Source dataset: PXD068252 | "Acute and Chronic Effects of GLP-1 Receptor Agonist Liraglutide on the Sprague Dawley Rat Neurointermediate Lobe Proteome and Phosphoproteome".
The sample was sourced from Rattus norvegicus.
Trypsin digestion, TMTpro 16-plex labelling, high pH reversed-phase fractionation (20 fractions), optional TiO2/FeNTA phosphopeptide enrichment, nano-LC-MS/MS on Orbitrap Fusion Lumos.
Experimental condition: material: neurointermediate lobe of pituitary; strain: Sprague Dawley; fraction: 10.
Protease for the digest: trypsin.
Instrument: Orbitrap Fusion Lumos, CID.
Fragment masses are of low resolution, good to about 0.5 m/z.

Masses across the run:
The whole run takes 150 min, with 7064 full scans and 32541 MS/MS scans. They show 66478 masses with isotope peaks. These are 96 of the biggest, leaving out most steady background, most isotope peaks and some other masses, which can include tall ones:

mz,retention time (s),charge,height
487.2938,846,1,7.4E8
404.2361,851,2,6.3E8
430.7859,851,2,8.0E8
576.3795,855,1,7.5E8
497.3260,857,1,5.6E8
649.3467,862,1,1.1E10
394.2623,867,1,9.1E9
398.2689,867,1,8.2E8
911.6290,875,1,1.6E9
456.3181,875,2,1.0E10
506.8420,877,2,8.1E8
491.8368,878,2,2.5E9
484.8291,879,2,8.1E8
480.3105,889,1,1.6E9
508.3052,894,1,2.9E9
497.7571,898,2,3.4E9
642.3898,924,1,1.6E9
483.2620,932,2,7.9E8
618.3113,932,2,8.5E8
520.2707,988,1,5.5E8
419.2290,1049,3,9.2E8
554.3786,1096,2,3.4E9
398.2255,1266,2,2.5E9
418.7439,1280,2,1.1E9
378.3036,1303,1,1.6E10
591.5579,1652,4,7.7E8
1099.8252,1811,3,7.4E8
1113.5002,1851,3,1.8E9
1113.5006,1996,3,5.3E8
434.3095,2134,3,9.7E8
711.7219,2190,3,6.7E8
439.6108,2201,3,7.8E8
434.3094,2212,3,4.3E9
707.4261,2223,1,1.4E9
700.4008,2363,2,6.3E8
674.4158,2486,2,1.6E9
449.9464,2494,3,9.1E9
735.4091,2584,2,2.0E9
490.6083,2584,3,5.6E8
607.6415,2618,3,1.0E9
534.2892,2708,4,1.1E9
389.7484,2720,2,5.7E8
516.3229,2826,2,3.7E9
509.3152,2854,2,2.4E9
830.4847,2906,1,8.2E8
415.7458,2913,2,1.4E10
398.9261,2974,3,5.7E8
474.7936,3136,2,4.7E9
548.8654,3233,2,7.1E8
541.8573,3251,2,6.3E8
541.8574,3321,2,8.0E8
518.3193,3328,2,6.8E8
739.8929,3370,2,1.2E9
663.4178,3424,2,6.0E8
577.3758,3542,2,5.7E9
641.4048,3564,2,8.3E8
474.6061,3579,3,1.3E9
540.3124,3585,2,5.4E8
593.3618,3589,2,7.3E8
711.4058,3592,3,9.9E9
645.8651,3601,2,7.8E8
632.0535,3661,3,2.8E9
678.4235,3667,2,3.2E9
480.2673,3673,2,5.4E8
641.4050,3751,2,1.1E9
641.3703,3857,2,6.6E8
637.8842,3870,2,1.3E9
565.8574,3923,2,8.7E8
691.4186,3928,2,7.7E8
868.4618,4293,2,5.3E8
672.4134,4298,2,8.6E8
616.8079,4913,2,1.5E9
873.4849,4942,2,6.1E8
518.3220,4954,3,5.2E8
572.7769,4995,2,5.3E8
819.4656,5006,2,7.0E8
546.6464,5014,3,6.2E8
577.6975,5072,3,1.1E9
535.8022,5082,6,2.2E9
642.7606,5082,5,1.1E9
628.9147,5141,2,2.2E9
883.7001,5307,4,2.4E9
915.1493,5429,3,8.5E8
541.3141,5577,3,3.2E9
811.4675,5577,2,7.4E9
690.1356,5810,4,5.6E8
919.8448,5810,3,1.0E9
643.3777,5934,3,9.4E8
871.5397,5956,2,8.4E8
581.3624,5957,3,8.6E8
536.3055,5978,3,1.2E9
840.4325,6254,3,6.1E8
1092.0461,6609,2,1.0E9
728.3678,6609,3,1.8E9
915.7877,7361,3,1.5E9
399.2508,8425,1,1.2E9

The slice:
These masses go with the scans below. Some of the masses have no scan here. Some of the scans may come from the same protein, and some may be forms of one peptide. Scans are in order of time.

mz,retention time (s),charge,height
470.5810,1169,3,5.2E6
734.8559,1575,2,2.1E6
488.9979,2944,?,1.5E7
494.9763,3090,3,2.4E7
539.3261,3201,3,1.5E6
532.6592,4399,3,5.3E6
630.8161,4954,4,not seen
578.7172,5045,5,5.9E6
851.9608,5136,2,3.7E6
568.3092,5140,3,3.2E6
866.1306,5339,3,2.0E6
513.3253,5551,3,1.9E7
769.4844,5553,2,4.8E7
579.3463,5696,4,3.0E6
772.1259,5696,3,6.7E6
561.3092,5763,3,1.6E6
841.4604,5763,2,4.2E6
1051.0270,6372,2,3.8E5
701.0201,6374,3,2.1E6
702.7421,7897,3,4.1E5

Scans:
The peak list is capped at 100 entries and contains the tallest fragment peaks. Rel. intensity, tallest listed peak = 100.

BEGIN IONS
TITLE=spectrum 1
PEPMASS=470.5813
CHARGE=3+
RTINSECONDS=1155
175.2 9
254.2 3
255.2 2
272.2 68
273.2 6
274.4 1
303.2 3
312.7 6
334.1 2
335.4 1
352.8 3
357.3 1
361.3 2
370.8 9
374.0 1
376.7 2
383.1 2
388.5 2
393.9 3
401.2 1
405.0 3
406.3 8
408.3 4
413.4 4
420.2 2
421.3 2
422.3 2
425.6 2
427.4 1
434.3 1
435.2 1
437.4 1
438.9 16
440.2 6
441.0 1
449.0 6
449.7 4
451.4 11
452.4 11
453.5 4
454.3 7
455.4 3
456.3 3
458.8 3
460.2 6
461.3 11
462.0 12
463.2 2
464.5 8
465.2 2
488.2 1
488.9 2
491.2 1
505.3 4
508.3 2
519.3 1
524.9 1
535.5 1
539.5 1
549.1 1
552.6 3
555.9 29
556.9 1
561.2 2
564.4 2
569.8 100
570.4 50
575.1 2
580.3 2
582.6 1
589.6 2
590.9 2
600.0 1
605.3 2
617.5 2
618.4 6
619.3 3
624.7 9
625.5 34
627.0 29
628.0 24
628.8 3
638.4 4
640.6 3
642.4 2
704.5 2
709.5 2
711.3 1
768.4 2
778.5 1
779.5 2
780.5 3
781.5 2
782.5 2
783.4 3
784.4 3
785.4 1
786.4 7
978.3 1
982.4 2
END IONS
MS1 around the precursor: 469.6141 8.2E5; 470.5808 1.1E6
Annotated peaks: 175.2 = y1 +R, 272.2 = y2 +P, 786.4 = y7, 393.9 = y7^2+, 312.7 = b2^2+ +[TMTpro]-YR, 505.3 = b6^2+, 569.8 = b7^2+ +E, 254.2 = y2-H2O, 768.4 = y7-H2O
Interpretation: [TMTpro]-YRPAGC[Carbamidomethyl]EPR (confidence 98%)
Source protein: Beta-1,4-galactosyltransferase 3 (B4galt3, Q6P768)

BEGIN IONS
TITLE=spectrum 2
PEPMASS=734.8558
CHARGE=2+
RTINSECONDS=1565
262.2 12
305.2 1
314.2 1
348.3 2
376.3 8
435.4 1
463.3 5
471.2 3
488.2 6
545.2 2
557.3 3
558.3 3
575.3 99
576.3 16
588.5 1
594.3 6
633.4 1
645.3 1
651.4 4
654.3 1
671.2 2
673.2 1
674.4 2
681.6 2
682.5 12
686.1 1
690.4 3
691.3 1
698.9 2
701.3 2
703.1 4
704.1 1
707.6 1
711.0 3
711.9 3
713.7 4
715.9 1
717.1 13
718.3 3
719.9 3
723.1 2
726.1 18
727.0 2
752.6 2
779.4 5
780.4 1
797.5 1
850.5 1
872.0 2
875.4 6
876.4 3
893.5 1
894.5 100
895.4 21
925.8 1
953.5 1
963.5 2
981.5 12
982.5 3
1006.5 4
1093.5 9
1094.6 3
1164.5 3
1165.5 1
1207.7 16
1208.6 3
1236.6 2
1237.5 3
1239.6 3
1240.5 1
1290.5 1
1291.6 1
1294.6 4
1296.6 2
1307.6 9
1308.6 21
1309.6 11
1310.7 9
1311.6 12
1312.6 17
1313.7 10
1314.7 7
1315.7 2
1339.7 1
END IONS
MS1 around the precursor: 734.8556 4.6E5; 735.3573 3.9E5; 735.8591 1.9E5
Annotated peaks: 262.2 = y2 +SR, 488.2 = y4 +PE, 575.3 = y5 +S, 690.4 = y6 +D, 875.4 = y8 +GQ, 1006.5 = y9 +M, 1093.5 = y10 +S, 376.3 = b1 +[TMTpro]-A, 463.3 = b2 +S, 594.3 = b3 +M, 651.4 = b4 +G, 779.4 = b5 +Q, 894.5 = b6 +D, 981.5 = b7 +S, 1207.7 = b9 +PE, 1294.6 = b10 +S, 471.2 = y4-NH3, 557.3 = y5-H2O, 963.5 = b7-H2O, 348.3 = a1, 726.1 = precursor-H2O^2+, 691.3 = y6 iso1, 780.4 = b5 iso1, 895.4 = b6 iso1, 982.5 = b7 iso1, 1094.6 = y10 iso1, 1208.6 = b9 iso1
Interpretation: [TMTpro]-ASMGQDSPESR (confidence 99%)
Source protein: Plexin domain containing 2 (Plxdc2, A0ABK0LUU7)

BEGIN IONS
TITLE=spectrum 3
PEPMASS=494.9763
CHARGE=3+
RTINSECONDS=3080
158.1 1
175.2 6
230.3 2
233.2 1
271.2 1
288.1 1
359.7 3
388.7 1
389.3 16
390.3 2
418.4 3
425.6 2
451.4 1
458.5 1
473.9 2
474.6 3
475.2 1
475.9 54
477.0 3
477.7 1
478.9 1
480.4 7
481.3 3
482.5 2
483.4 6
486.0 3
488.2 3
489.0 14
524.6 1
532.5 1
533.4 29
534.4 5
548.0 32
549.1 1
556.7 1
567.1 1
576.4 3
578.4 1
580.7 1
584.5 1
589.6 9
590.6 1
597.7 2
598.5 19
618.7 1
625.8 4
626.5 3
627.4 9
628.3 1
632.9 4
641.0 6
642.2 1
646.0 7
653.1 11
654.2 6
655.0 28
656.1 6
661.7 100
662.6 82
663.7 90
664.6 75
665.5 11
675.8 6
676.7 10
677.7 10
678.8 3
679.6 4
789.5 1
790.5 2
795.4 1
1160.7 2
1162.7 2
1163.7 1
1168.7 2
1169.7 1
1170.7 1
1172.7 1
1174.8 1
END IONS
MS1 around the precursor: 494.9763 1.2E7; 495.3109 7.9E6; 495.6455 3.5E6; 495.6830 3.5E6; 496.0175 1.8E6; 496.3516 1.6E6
Annotated peaks: 175.2 = y1 +R, 389.3 = y3 +TL, 475.9 = y5^2+ +K[TMTpro]E, 418.4 = b1 +[TMTpro]-L, 483.4 = b3^2+ +DK[TMTpro], 548.0 = b4^2+ +E, 598.5 = b5^2+ +T, 655.0 = b6^2+ +L, 589.6 = b5-H2O^2+, 646.0 = b6-H2O^2+, 533.4 = b2 or y6^2+, 489.0 = precursor-H2O^3+
Interpretation: [TMTpro]-LDK[TMTpro]ETLR (confidence 99%)
Source protein: Threonine synthase-like 2 (Thnsl2, Q5M7T9)

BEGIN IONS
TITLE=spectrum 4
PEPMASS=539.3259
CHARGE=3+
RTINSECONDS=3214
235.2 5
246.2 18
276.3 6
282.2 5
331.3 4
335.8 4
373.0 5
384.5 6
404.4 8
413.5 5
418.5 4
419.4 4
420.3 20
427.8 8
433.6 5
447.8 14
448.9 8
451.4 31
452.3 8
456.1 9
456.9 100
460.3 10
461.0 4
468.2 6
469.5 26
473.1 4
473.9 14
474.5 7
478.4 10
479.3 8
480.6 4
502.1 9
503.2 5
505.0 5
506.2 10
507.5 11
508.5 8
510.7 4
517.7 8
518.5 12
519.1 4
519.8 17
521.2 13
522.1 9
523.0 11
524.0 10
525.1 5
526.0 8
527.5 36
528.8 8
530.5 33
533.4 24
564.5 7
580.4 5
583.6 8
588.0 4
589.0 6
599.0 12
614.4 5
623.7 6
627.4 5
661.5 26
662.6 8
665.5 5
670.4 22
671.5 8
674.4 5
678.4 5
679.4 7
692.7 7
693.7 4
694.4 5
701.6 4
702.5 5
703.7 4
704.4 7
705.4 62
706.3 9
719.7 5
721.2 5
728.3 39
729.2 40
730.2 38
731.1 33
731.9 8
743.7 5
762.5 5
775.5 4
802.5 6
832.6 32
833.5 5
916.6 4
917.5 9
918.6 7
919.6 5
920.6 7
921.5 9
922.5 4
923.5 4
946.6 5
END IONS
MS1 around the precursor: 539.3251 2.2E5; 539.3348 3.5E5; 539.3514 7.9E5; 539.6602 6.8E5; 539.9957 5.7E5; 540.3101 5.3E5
Annotated peaks: 451.4 = y1 +K[TMTpro], 564.5 = y2 +L, 661.5 = y3 +P, 762.5 = y4 +T, 946.6 = y6 +PS, 473.9 = y6^2+, 599.0 = y8^2+ +LH, 420.3 = b1 +[TMTpro]-D, 533.4 = b2 +L, 670.4 = b3 +H, 427.8 = b5^2+ +PS, 478.4 = b6^2+ +T, 583.6 = b8^2+ +PL, 469.5 = b6-H2O^2+, 452.3 = y1 iso1, 662.6 = y3 iso1, 671.5 = b3 iso1
Interpretation: [TMTpro]-DLHPSTPLK[TMTpro] (confidence 95%)
Source protein: Protein O-mannosyl-transferase TMTC3 (Tmtc3, A6IG92)

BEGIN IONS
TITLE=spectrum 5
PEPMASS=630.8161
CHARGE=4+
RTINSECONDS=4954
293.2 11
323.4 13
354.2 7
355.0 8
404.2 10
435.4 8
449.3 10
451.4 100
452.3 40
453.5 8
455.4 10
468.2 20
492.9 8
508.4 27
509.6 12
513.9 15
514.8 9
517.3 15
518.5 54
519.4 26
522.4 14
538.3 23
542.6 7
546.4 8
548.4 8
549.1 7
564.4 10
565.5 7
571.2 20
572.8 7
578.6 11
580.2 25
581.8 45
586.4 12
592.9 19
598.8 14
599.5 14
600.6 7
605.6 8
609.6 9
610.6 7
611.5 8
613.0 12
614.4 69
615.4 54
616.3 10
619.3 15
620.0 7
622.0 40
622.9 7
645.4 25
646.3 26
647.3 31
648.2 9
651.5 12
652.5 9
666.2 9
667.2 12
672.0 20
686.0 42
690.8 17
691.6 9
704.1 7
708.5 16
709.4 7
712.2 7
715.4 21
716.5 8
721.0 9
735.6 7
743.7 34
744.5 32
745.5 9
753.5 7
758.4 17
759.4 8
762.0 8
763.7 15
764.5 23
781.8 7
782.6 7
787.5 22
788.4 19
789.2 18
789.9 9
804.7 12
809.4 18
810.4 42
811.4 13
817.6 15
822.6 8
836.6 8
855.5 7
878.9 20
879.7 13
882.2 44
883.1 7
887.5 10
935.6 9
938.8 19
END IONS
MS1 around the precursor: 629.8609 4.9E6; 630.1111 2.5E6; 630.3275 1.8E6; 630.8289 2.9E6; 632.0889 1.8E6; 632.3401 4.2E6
Annotated peaks: 508.4 = y3 +FWR, 645.4 = y4 +H, 758.4 = y5 +L, 887.5 = y6 +E, 546.4 = y8^2+ +GF, 690.8 = y10^2+ +C[Carbamidomethyl]E, 686.0 = y13^3+ +K[TMTpro]EN, 449.3 = b2^2+ +[TMTpro]-C[Carbamidomethyl]K[TMTpro], 513.9 = b3^2+ +E, 743.7 = b7^2+, 817.6 = b8^2+ +F, 882.2 = b9^2+ +E, 938.8 = b10^2+ +L, 759.4 = y5 iso1
Interpretation: [TMTpro]-C[Carbamidomethyl]K[TMTpro]ENC[Carbamidomethyl]EGFELHFWR (confidence 99%)
Source protein: Testin (Tes, Q2LAP6)

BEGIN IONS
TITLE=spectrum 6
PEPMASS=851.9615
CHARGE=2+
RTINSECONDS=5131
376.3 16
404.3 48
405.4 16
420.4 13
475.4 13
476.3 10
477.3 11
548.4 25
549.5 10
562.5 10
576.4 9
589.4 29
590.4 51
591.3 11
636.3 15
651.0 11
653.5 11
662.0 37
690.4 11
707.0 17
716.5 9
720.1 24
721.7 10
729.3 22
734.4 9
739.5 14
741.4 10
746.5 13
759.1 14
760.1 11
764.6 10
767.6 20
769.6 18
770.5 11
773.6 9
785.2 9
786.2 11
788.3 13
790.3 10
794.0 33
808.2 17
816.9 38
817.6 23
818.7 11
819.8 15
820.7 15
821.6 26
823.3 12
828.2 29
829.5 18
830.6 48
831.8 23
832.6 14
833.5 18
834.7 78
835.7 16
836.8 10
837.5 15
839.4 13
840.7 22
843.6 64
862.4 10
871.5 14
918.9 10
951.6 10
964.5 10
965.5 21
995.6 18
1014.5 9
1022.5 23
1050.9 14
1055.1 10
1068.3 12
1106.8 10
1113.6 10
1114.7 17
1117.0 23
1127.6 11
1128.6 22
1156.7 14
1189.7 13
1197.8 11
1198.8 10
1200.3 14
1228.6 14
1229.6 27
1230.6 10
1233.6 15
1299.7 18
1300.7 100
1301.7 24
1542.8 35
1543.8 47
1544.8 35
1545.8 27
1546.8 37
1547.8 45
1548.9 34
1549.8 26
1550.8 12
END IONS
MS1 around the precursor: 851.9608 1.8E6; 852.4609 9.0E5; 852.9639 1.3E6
Annotated peaks: 420.4 = y4, 590.4 = y6 +GL, 746.5 = y8 +GV, 833.5 = y9 +S, 964.5 = y10 +M, 1127.6 = y11 +Y, 1228.6 = y12 +T, 1299.7 = y13 +A, 404.3 = b1 +[TMTpro]-V, 475.4 = b2 +A, 576.4 = b3 +T, 739.5 = b4 +Y, 1014.5 = b7 +MSG, 1113.6 = b8 +V, 376.3 = a1, 548.4 = a3, 405.4 = b1 iso1, 591.3 = y6 iso1
Interpretation: [TMTpro]-VATYMSGVGLTGSR (confidence 99%)
Source protein: Uridine diphosphate glucose pyrophosphatase NUDT14 (Nudt14, D4A1D4)

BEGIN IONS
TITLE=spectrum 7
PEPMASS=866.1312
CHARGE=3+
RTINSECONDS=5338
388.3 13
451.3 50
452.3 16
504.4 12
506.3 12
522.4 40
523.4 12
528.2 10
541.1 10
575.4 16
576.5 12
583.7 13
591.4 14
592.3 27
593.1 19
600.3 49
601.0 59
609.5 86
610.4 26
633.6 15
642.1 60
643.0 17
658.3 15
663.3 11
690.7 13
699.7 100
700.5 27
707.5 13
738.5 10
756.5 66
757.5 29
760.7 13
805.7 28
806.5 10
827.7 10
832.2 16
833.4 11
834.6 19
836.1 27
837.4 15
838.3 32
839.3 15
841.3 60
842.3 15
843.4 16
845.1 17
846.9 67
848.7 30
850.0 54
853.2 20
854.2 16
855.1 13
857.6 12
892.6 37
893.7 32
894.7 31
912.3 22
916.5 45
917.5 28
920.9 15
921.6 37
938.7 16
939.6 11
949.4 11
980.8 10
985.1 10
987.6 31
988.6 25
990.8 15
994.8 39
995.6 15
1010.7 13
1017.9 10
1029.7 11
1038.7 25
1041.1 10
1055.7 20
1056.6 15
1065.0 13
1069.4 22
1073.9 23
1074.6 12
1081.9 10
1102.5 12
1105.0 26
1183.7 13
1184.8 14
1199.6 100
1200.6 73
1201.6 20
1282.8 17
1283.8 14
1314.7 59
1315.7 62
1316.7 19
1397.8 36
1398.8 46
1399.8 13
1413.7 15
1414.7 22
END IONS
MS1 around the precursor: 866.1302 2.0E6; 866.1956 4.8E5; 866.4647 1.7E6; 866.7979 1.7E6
Annotated peaks: 451.3 = y1 +K[TMTpro], 522.4 = y2 +A, 609.5 = y3 +S, 756.5 = y4 +F, 916.5 = y5 +C[Carbamidomethyl], 987.6 = y6 +A, 1102.5 = y7 +D, 1199.6 = y8 +P, 600.3 = y8^2+, 1314.7 = y9 +D, 1413.7 = y10 +V, 707.5 = y10^2+, 853.2 = y12^2+ +YQ, 892.6 = b6, 1055.7 = b7 +Y, 1183.7 = b8 +Q, 1282.8 = b9 +V, 642.1 = b9^2+, 1397.8 = b10 +D, 699.7 = b10^2+, 805.7 = b12^2+ +PD, 841.3 = b13^2+ +A, 920.9 = b14^2+ +C[Carbamidomethyl], 994.8 = b15^2+ +F, 504.4 = y2-H2O, 591.4 = y3-H2O, 738.5 = y4-H2O, 452.3 = y1 iso1, 523.4 = y2 iso1, 610.4 = y3 iso1, 757.5 = y4 iso1, 917.5 = y5 iso1, 988.6 = y6 iso1, 1056.6 = b7 iso1, 1200.6 = y8 iso1, 1283.8 = b9 iso1
Interpretation: FGIAAK[TMTpro]YQVDPDAC[Carbamidomethyl]FSAK[TMTpro] (confidence 99%)
Source protein: Non-selective voltage-gated ion channel VDAC1 (Vdac1, Q9Z2L0)

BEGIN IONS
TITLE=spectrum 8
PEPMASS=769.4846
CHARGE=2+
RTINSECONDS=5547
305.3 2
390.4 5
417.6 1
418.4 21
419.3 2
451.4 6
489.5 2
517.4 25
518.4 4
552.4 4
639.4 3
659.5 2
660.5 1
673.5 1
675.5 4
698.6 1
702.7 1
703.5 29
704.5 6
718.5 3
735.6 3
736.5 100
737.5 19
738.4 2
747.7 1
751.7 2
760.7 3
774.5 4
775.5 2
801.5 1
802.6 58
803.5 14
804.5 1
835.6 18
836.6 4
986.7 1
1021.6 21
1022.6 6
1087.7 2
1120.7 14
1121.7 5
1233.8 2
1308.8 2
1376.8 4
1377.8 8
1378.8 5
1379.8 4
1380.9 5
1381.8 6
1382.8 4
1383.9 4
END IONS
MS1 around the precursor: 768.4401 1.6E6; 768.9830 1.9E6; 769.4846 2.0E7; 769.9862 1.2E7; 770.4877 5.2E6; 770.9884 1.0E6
Annotated peaks: 451.4 = y1 +K[TMTpro], 552.4 = y2 +T, 639.4 = y3 +S, 736.5 = y4 +P, 835.6 = y5 +V, 1021.6 = y6 +W, 1120.7 = y7 +V, 418.4 = b1 +[TMTpro]-L, 517.4 = b2 +V, 703.5 = b3 +W, 802.6 = b4 +V, 986.7 = b6 +PS, 1087.7 = b7 +T, 718.5 = y4-H2O, 390.4 = a1, 489.5 = a2, 675.5 = a3, 774.5 = a4, 760.7 = precursor-H2O^2+, 419.3 = b1 iso1, 518.4 = b2 iso1, 704.5 = b3 iso1, 737.5 = y4 iso1, 803.5 = b4 iso1, 836.6 = y5 iso1, 1022.6 = y6 iso1, 1121.7 = y7 iso1
Interpretation: [TMTpro]-LVWVPSTK[TMTpro] (confidence 99%)
Source protein: Myosin-9 (Myh9, Q62812)

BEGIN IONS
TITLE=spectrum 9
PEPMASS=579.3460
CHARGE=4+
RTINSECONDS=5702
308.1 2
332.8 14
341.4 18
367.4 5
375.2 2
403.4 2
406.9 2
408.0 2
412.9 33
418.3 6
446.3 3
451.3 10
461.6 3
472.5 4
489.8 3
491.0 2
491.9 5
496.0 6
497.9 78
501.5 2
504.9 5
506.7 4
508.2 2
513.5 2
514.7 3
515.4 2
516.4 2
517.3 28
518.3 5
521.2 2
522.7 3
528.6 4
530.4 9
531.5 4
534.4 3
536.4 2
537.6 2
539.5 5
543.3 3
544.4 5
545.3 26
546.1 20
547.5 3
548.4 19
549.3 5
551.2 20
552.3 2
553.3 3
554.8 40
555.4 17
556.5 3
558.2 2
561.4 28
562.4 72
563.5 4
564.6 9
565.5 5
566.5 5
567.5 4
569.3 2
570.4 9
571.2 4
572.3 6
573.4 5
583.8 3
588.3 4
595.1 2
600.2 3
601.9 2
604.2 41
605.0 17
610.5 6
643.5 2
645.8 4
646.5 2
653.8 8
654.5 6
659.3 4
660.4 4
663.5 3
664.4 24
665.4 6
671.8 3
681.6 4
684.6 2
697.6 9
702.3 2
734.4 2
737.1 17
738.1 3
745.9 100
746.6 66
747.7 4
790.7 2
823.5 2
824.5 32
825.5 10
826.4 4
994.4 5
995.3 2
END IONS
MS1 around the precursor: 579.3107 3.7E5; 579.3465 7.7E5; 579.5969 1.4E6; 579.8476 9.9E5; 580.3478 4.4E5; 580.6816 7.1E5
Annotated peaks: 451.3 = y1 +K[TMTpro], 548.4 = y2 +P, 697.6 = y10^2+, 745.9 = y11^2+ +P, 497.9 = y11^3+, 551.2 = y12^3+ +C[Carbamidomethyl], 418.3 = b1 +[TMTpro]-I, 517.3 = b2 +V, 664.4 = b3 +F, 332.8 = b3^2+, 824.5 = b4 +C[Carbamidomethyl], 412.9 = b4^2+, 530.4 = y2-H2O, 737.1 = y11-H2O^2+, 554.8 = y7^2+ or b7^2+, 604.2 = y8^2+ or b8^2+, 518.3 = b2 iso1, 531.5 = y2-H2O iso1, 549.3 = y2 iso1, 665.4 = b3 iso1, 825.5 = b4 iso1
Interpretation: [TMTpro]-IVFC[Carbamidomethyl]PSVVPVNHLPK[TMTpro] (confidence 99%)
Source protein: von Willebrand factor A domain-containing protein 5A (Vwa5al1, D4A1U8)

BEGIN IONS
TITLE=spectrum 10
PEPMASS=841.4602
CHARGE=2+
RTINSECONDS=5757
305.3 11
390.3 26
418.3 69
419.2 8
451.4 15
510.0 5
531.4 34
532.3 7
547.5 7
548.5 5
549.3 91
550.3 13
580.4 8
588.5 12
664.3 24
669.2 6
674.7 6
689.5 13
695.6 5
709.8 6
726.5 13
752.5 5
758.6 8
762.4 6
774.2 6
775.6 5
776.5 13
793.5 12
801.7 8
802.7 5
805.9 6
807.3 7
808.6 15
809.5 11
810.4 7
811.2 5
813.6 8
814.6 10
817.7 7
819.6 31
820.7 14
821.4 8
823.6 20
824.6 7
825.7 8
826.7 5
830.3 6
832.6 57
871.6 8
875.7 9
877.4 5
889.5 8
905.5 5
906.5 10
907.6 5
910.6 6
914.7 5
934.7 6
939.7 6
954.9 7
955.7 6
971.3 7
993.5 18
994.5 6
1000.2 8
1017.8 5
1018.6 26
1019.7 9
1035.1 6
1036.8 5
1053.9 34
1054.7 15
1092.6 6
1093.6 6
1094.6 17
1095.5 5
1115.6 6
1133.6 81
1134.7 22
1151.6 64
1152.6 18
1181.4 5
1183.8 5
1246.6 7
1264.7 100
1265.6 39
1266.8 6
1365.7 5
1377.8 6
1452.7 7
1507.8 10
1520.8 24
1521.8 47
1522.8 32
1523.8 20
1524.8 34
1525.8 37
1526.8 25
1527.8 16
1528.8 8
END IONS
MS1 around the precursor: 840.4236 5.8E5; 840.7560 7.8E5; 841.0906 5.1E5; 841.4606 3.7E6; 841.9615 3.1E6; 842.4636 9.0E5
Annotated peaks: 549.3 = y5, 664.3 = y6 +D, 793.5 = y7 +E, 906.5 = y8 +L, 993.5 = y9 +S, 1094.6 = y10 +T, 1151.6 = y11 +G, 1264.7 = y12 +L, 531.4 = b2 +[TMTpro]-IL, 588.5 = b3 +G, 689.5 = b4 +T, 776.5 = b5 +S, 889.5 = b6 +L, 1018.6 = b7 +E, 1133.6 = b8 +D, 1365.7 = b10 +MT, 1507.8 = b12 +AA, 758.6 = b5-H2O, 871.6 = b6-H2O, 1115.6 = b8-H2O, 390.3 = a1, 418.3 = b1 or y4, 832.6 = precursor-H2O^2+, 550.3 = y5 iso1, 907.6 = y8 iso1, 994.5 = y9 iso1, 1019.7 = b7 iso1, 1095.5 = y10 iso1, 1134.7 = b8 iso1, 1152.6 = y11 iso1, 1265.6 = y12 iso1
Interpretation: [TMTpro]-ILGTSLEDMTAAR (confidence 99%)
Source protein: von Willebrand factor A domain-containing protein 5A (Vwa5al1, D4A1U8)

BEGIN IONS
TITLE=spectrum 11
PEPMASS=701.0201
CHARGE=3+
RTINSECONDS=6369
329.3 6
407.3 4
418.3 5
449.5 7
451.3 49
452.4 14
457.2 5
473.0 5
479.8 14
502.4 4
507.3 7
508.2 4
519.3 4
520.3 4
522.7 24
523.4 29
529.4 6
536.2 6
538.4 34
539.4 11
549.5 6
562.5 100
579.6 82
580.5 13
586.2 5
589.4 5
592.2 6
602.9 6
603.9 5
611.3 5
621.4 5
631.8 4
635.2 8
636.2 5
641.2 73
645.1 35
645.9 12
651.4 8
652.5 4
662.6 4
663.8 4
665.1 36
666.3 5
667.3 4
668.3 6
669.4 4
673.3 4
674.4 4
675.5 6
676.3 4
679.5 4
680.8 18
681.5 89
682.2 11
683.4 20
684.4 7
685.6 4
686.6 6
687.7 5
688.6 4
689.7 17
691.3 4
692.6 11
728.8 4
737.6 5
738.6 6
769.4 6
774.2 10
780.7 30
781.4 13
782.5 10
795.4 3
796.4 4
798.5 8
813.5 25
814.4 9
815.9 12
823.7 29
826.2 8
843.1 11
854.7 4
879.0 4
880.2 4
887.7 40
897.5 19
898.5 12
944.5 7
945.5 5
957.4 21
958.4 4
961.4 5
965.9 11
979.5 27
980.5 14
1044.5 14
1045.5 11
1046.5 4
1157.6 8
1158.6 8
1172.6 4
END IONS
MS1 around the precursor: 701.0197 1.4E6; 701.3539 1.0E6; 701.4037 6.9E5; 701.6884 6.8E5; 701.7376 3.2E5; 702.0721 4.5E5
Annotated peaks: 451.3 = y1 +K[TMTpro], 538.4 = y2 +S, 813.5 = y4 +DC[Carbamidomethyl], 944.5 = y5 +M, 529.4 = y6^2+ +L, 602.9 = y7^2+ +F, 651.4 = b3 +[TMTpro]-C[Carbamidomethyl]GE, 798.5 = b4 +F, 897.5 = b5 +V, 1044.5 = b6 +F, 522.7 = b6^2+, 1157.6 = b7 +L, 579.6 = b7^2+, 645.1 = b8^2+ +M, 826.2 = b11^2+ +DC[Carbamidomethyl]S, 796.4 = y4-NH3, 452.4 = y1 iso1, 539.4 = y2 iso1, 814.4 = y4 iso1, 898.5 = b5 iso1, 945.5 = y5 iso1, 1045.5 = b6 iso1
Interpretation: [TMTpro]-C[Carbamidomethyl]GEFVFLMDC[Carbamidomethyl]SK[TMTpro] (confidence 99%)
Source protein: von Willebrand factor A domain-containing protein 5A (Vwa5al1, D4A1U8)

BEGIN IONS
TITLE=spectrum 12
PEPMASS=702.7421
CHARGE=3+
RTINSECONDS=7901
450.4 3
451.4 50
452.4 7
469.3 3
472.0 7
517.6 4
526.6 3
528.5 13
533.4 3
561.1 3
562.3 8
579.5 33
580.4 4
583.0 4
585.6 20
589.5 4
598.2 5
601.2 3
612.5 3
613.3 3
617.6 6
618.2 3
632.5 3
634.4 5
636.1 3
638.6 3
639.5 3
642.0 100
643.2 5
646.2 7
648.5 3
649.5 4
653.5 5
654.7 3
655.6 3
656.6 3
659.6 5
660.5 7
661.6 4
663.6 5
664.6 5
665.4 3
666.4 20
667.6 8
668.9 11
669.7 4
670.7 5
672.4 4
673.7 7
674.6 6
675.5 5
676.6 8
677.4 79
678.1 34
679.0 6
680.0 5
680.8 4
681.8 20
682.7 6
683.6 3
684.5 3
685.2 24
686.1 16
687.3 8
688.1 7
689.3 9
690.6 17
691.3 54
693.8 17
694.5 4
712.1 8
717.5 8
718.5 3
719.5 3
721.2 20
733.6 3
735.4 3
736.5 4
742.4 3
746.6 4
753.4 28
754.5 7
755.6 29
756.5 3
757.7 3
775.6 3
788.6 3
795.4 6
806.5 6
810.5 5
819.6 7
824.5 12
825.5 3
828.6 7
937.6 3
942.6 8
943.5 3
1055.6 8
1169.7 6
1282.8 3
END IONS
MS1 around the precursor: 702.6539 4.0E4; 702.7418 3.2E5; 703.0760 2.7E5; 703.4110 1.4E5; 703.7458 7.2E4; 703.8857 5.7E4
Annotated peaks: 451.4 = y1 +K[TMTpro], 579.5 = y2 +Q, 666.4 = y3 +S, 753.4 = y4 +S, 824.5 = y5 +A, 937.6 = y6 +L, 469.3 = y6^2+, 632.5 = b3 +[TMTpro]-LVD, 942.6 = b5 +YF, 1055.6 = b6 +L, 528.5 = b6^2+, 1169.7 = b7 +N, 585.6 = b7^2+, 1282.8 = b8 +L, 642.0 = b8^2+, 677.4 = b9^2+ +A, 721.2 = b10^2+ +S, 648.5 = y3-H2O, 735.4 = y4-H2O, 806.5 = y5-H2O, 712.1 = b10-H2O^2+, 755.6 = b11-H2O^2+, 452.4 = y1 iso1, 580.4 = y2 iso1, 754.5 = y4 iso1, 825.5 = y5 iso1, 943.5 = b5 iso1
Interpretation: [TMTpro]-LVDYFLNLASSQK[TMTpro] (confidence 99%)
Source protein: Alpha-mannosidase (Man2b1, F7FG85)

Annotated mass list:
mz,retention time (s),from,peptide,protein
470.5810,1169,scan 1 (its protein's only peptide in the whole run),[TMTpro]-YRPAGC[Carbamidomethyl]EPR,B4galt3 (rests on one peptide)
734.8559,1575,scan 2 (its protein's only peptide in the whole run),[TMTpro]-ASMGQDSPESR,Plxdc2 (rests on one peptide)
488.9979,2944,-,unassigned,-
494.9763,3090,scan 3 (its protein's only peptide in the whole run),[TMTpro]-LDK[TMTpro]ETLR,Thnsl2 (rests on one peptide)
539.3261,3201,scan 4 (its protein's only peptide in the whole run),[TMTpro]-DLHPSTPLK[TMTpro],Tmtc3 (rests on one peptide)
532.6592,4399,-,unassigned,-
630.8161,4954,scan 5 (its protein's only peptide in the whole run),[TMTpro]-C[Carbamidomethyl]K[TMTpro]ENC[Carbamidomethyl]EGFELHFWR,Tes (rests on one peptide)
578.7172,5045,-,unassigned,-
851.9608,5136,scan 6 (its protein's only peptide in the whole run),[TMTpro]-VATYMSGVGLTGSR,Nudt14 (rests on one peptide)
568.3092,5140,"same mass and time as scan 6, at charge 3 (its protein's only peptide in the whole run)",[TMTpro]-VATYMSGVGLTGSR,Nudt14 (rests on one peptide)
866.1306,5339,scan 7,FGIAAK[TMTpro]YQVDPDAC[Carbamidomethyl]FSAK[TMTpro],Vdac1
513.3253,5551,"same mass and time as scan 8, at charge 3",[TMTpro]-LVWVPSTK[TMTpro],Myh9
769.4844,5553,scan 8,[TMTpro]-LVWVPSTK[TMTpro],Myh9
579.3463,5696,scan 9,[TMTpro]-IVFC[Carbamidomethyl]PSVVPVNHLPK[TMTpro],Vwa5al1
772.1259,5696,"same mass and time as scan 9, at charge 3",[TMTpro]-IVFC[Carbamidomethyl]PSVVPVNHLPK[TMTpro],Vwa5al1
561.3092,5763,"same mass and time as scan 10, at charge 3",[TMTpro]-ILGTSLEDMTAAR,Vwa5al1
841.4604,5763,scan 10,[TMTpro]-ILGTSLEDMTAAR,Vwa5al1
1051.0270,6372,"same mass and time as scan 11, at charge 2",[TMTpro]-C[Carbamidomethyl]GEFVFLMDC[Carbamidomethyl]SK[TMTpro],Vwa5al1
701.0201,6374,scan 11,[TMTpro]-C[Carbamidomethyl]GEFVFLMDC[Carbamidomethyl]SK[TMTpro],Vwa5al1
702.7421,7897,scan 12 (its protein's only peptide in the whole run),[TMTpro]-LVDYFLNLASSQK[TMTpro],Man2b1 (rests on one peptide)

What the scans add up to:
- Scans 9, 10 and 11: 3 peptides of von Willebrand factor A domain-containing protein 5A (Vwa5al1, D4A1U8). These scans cover residues 396-407, 745-759 and 832-844 of its 915 residues.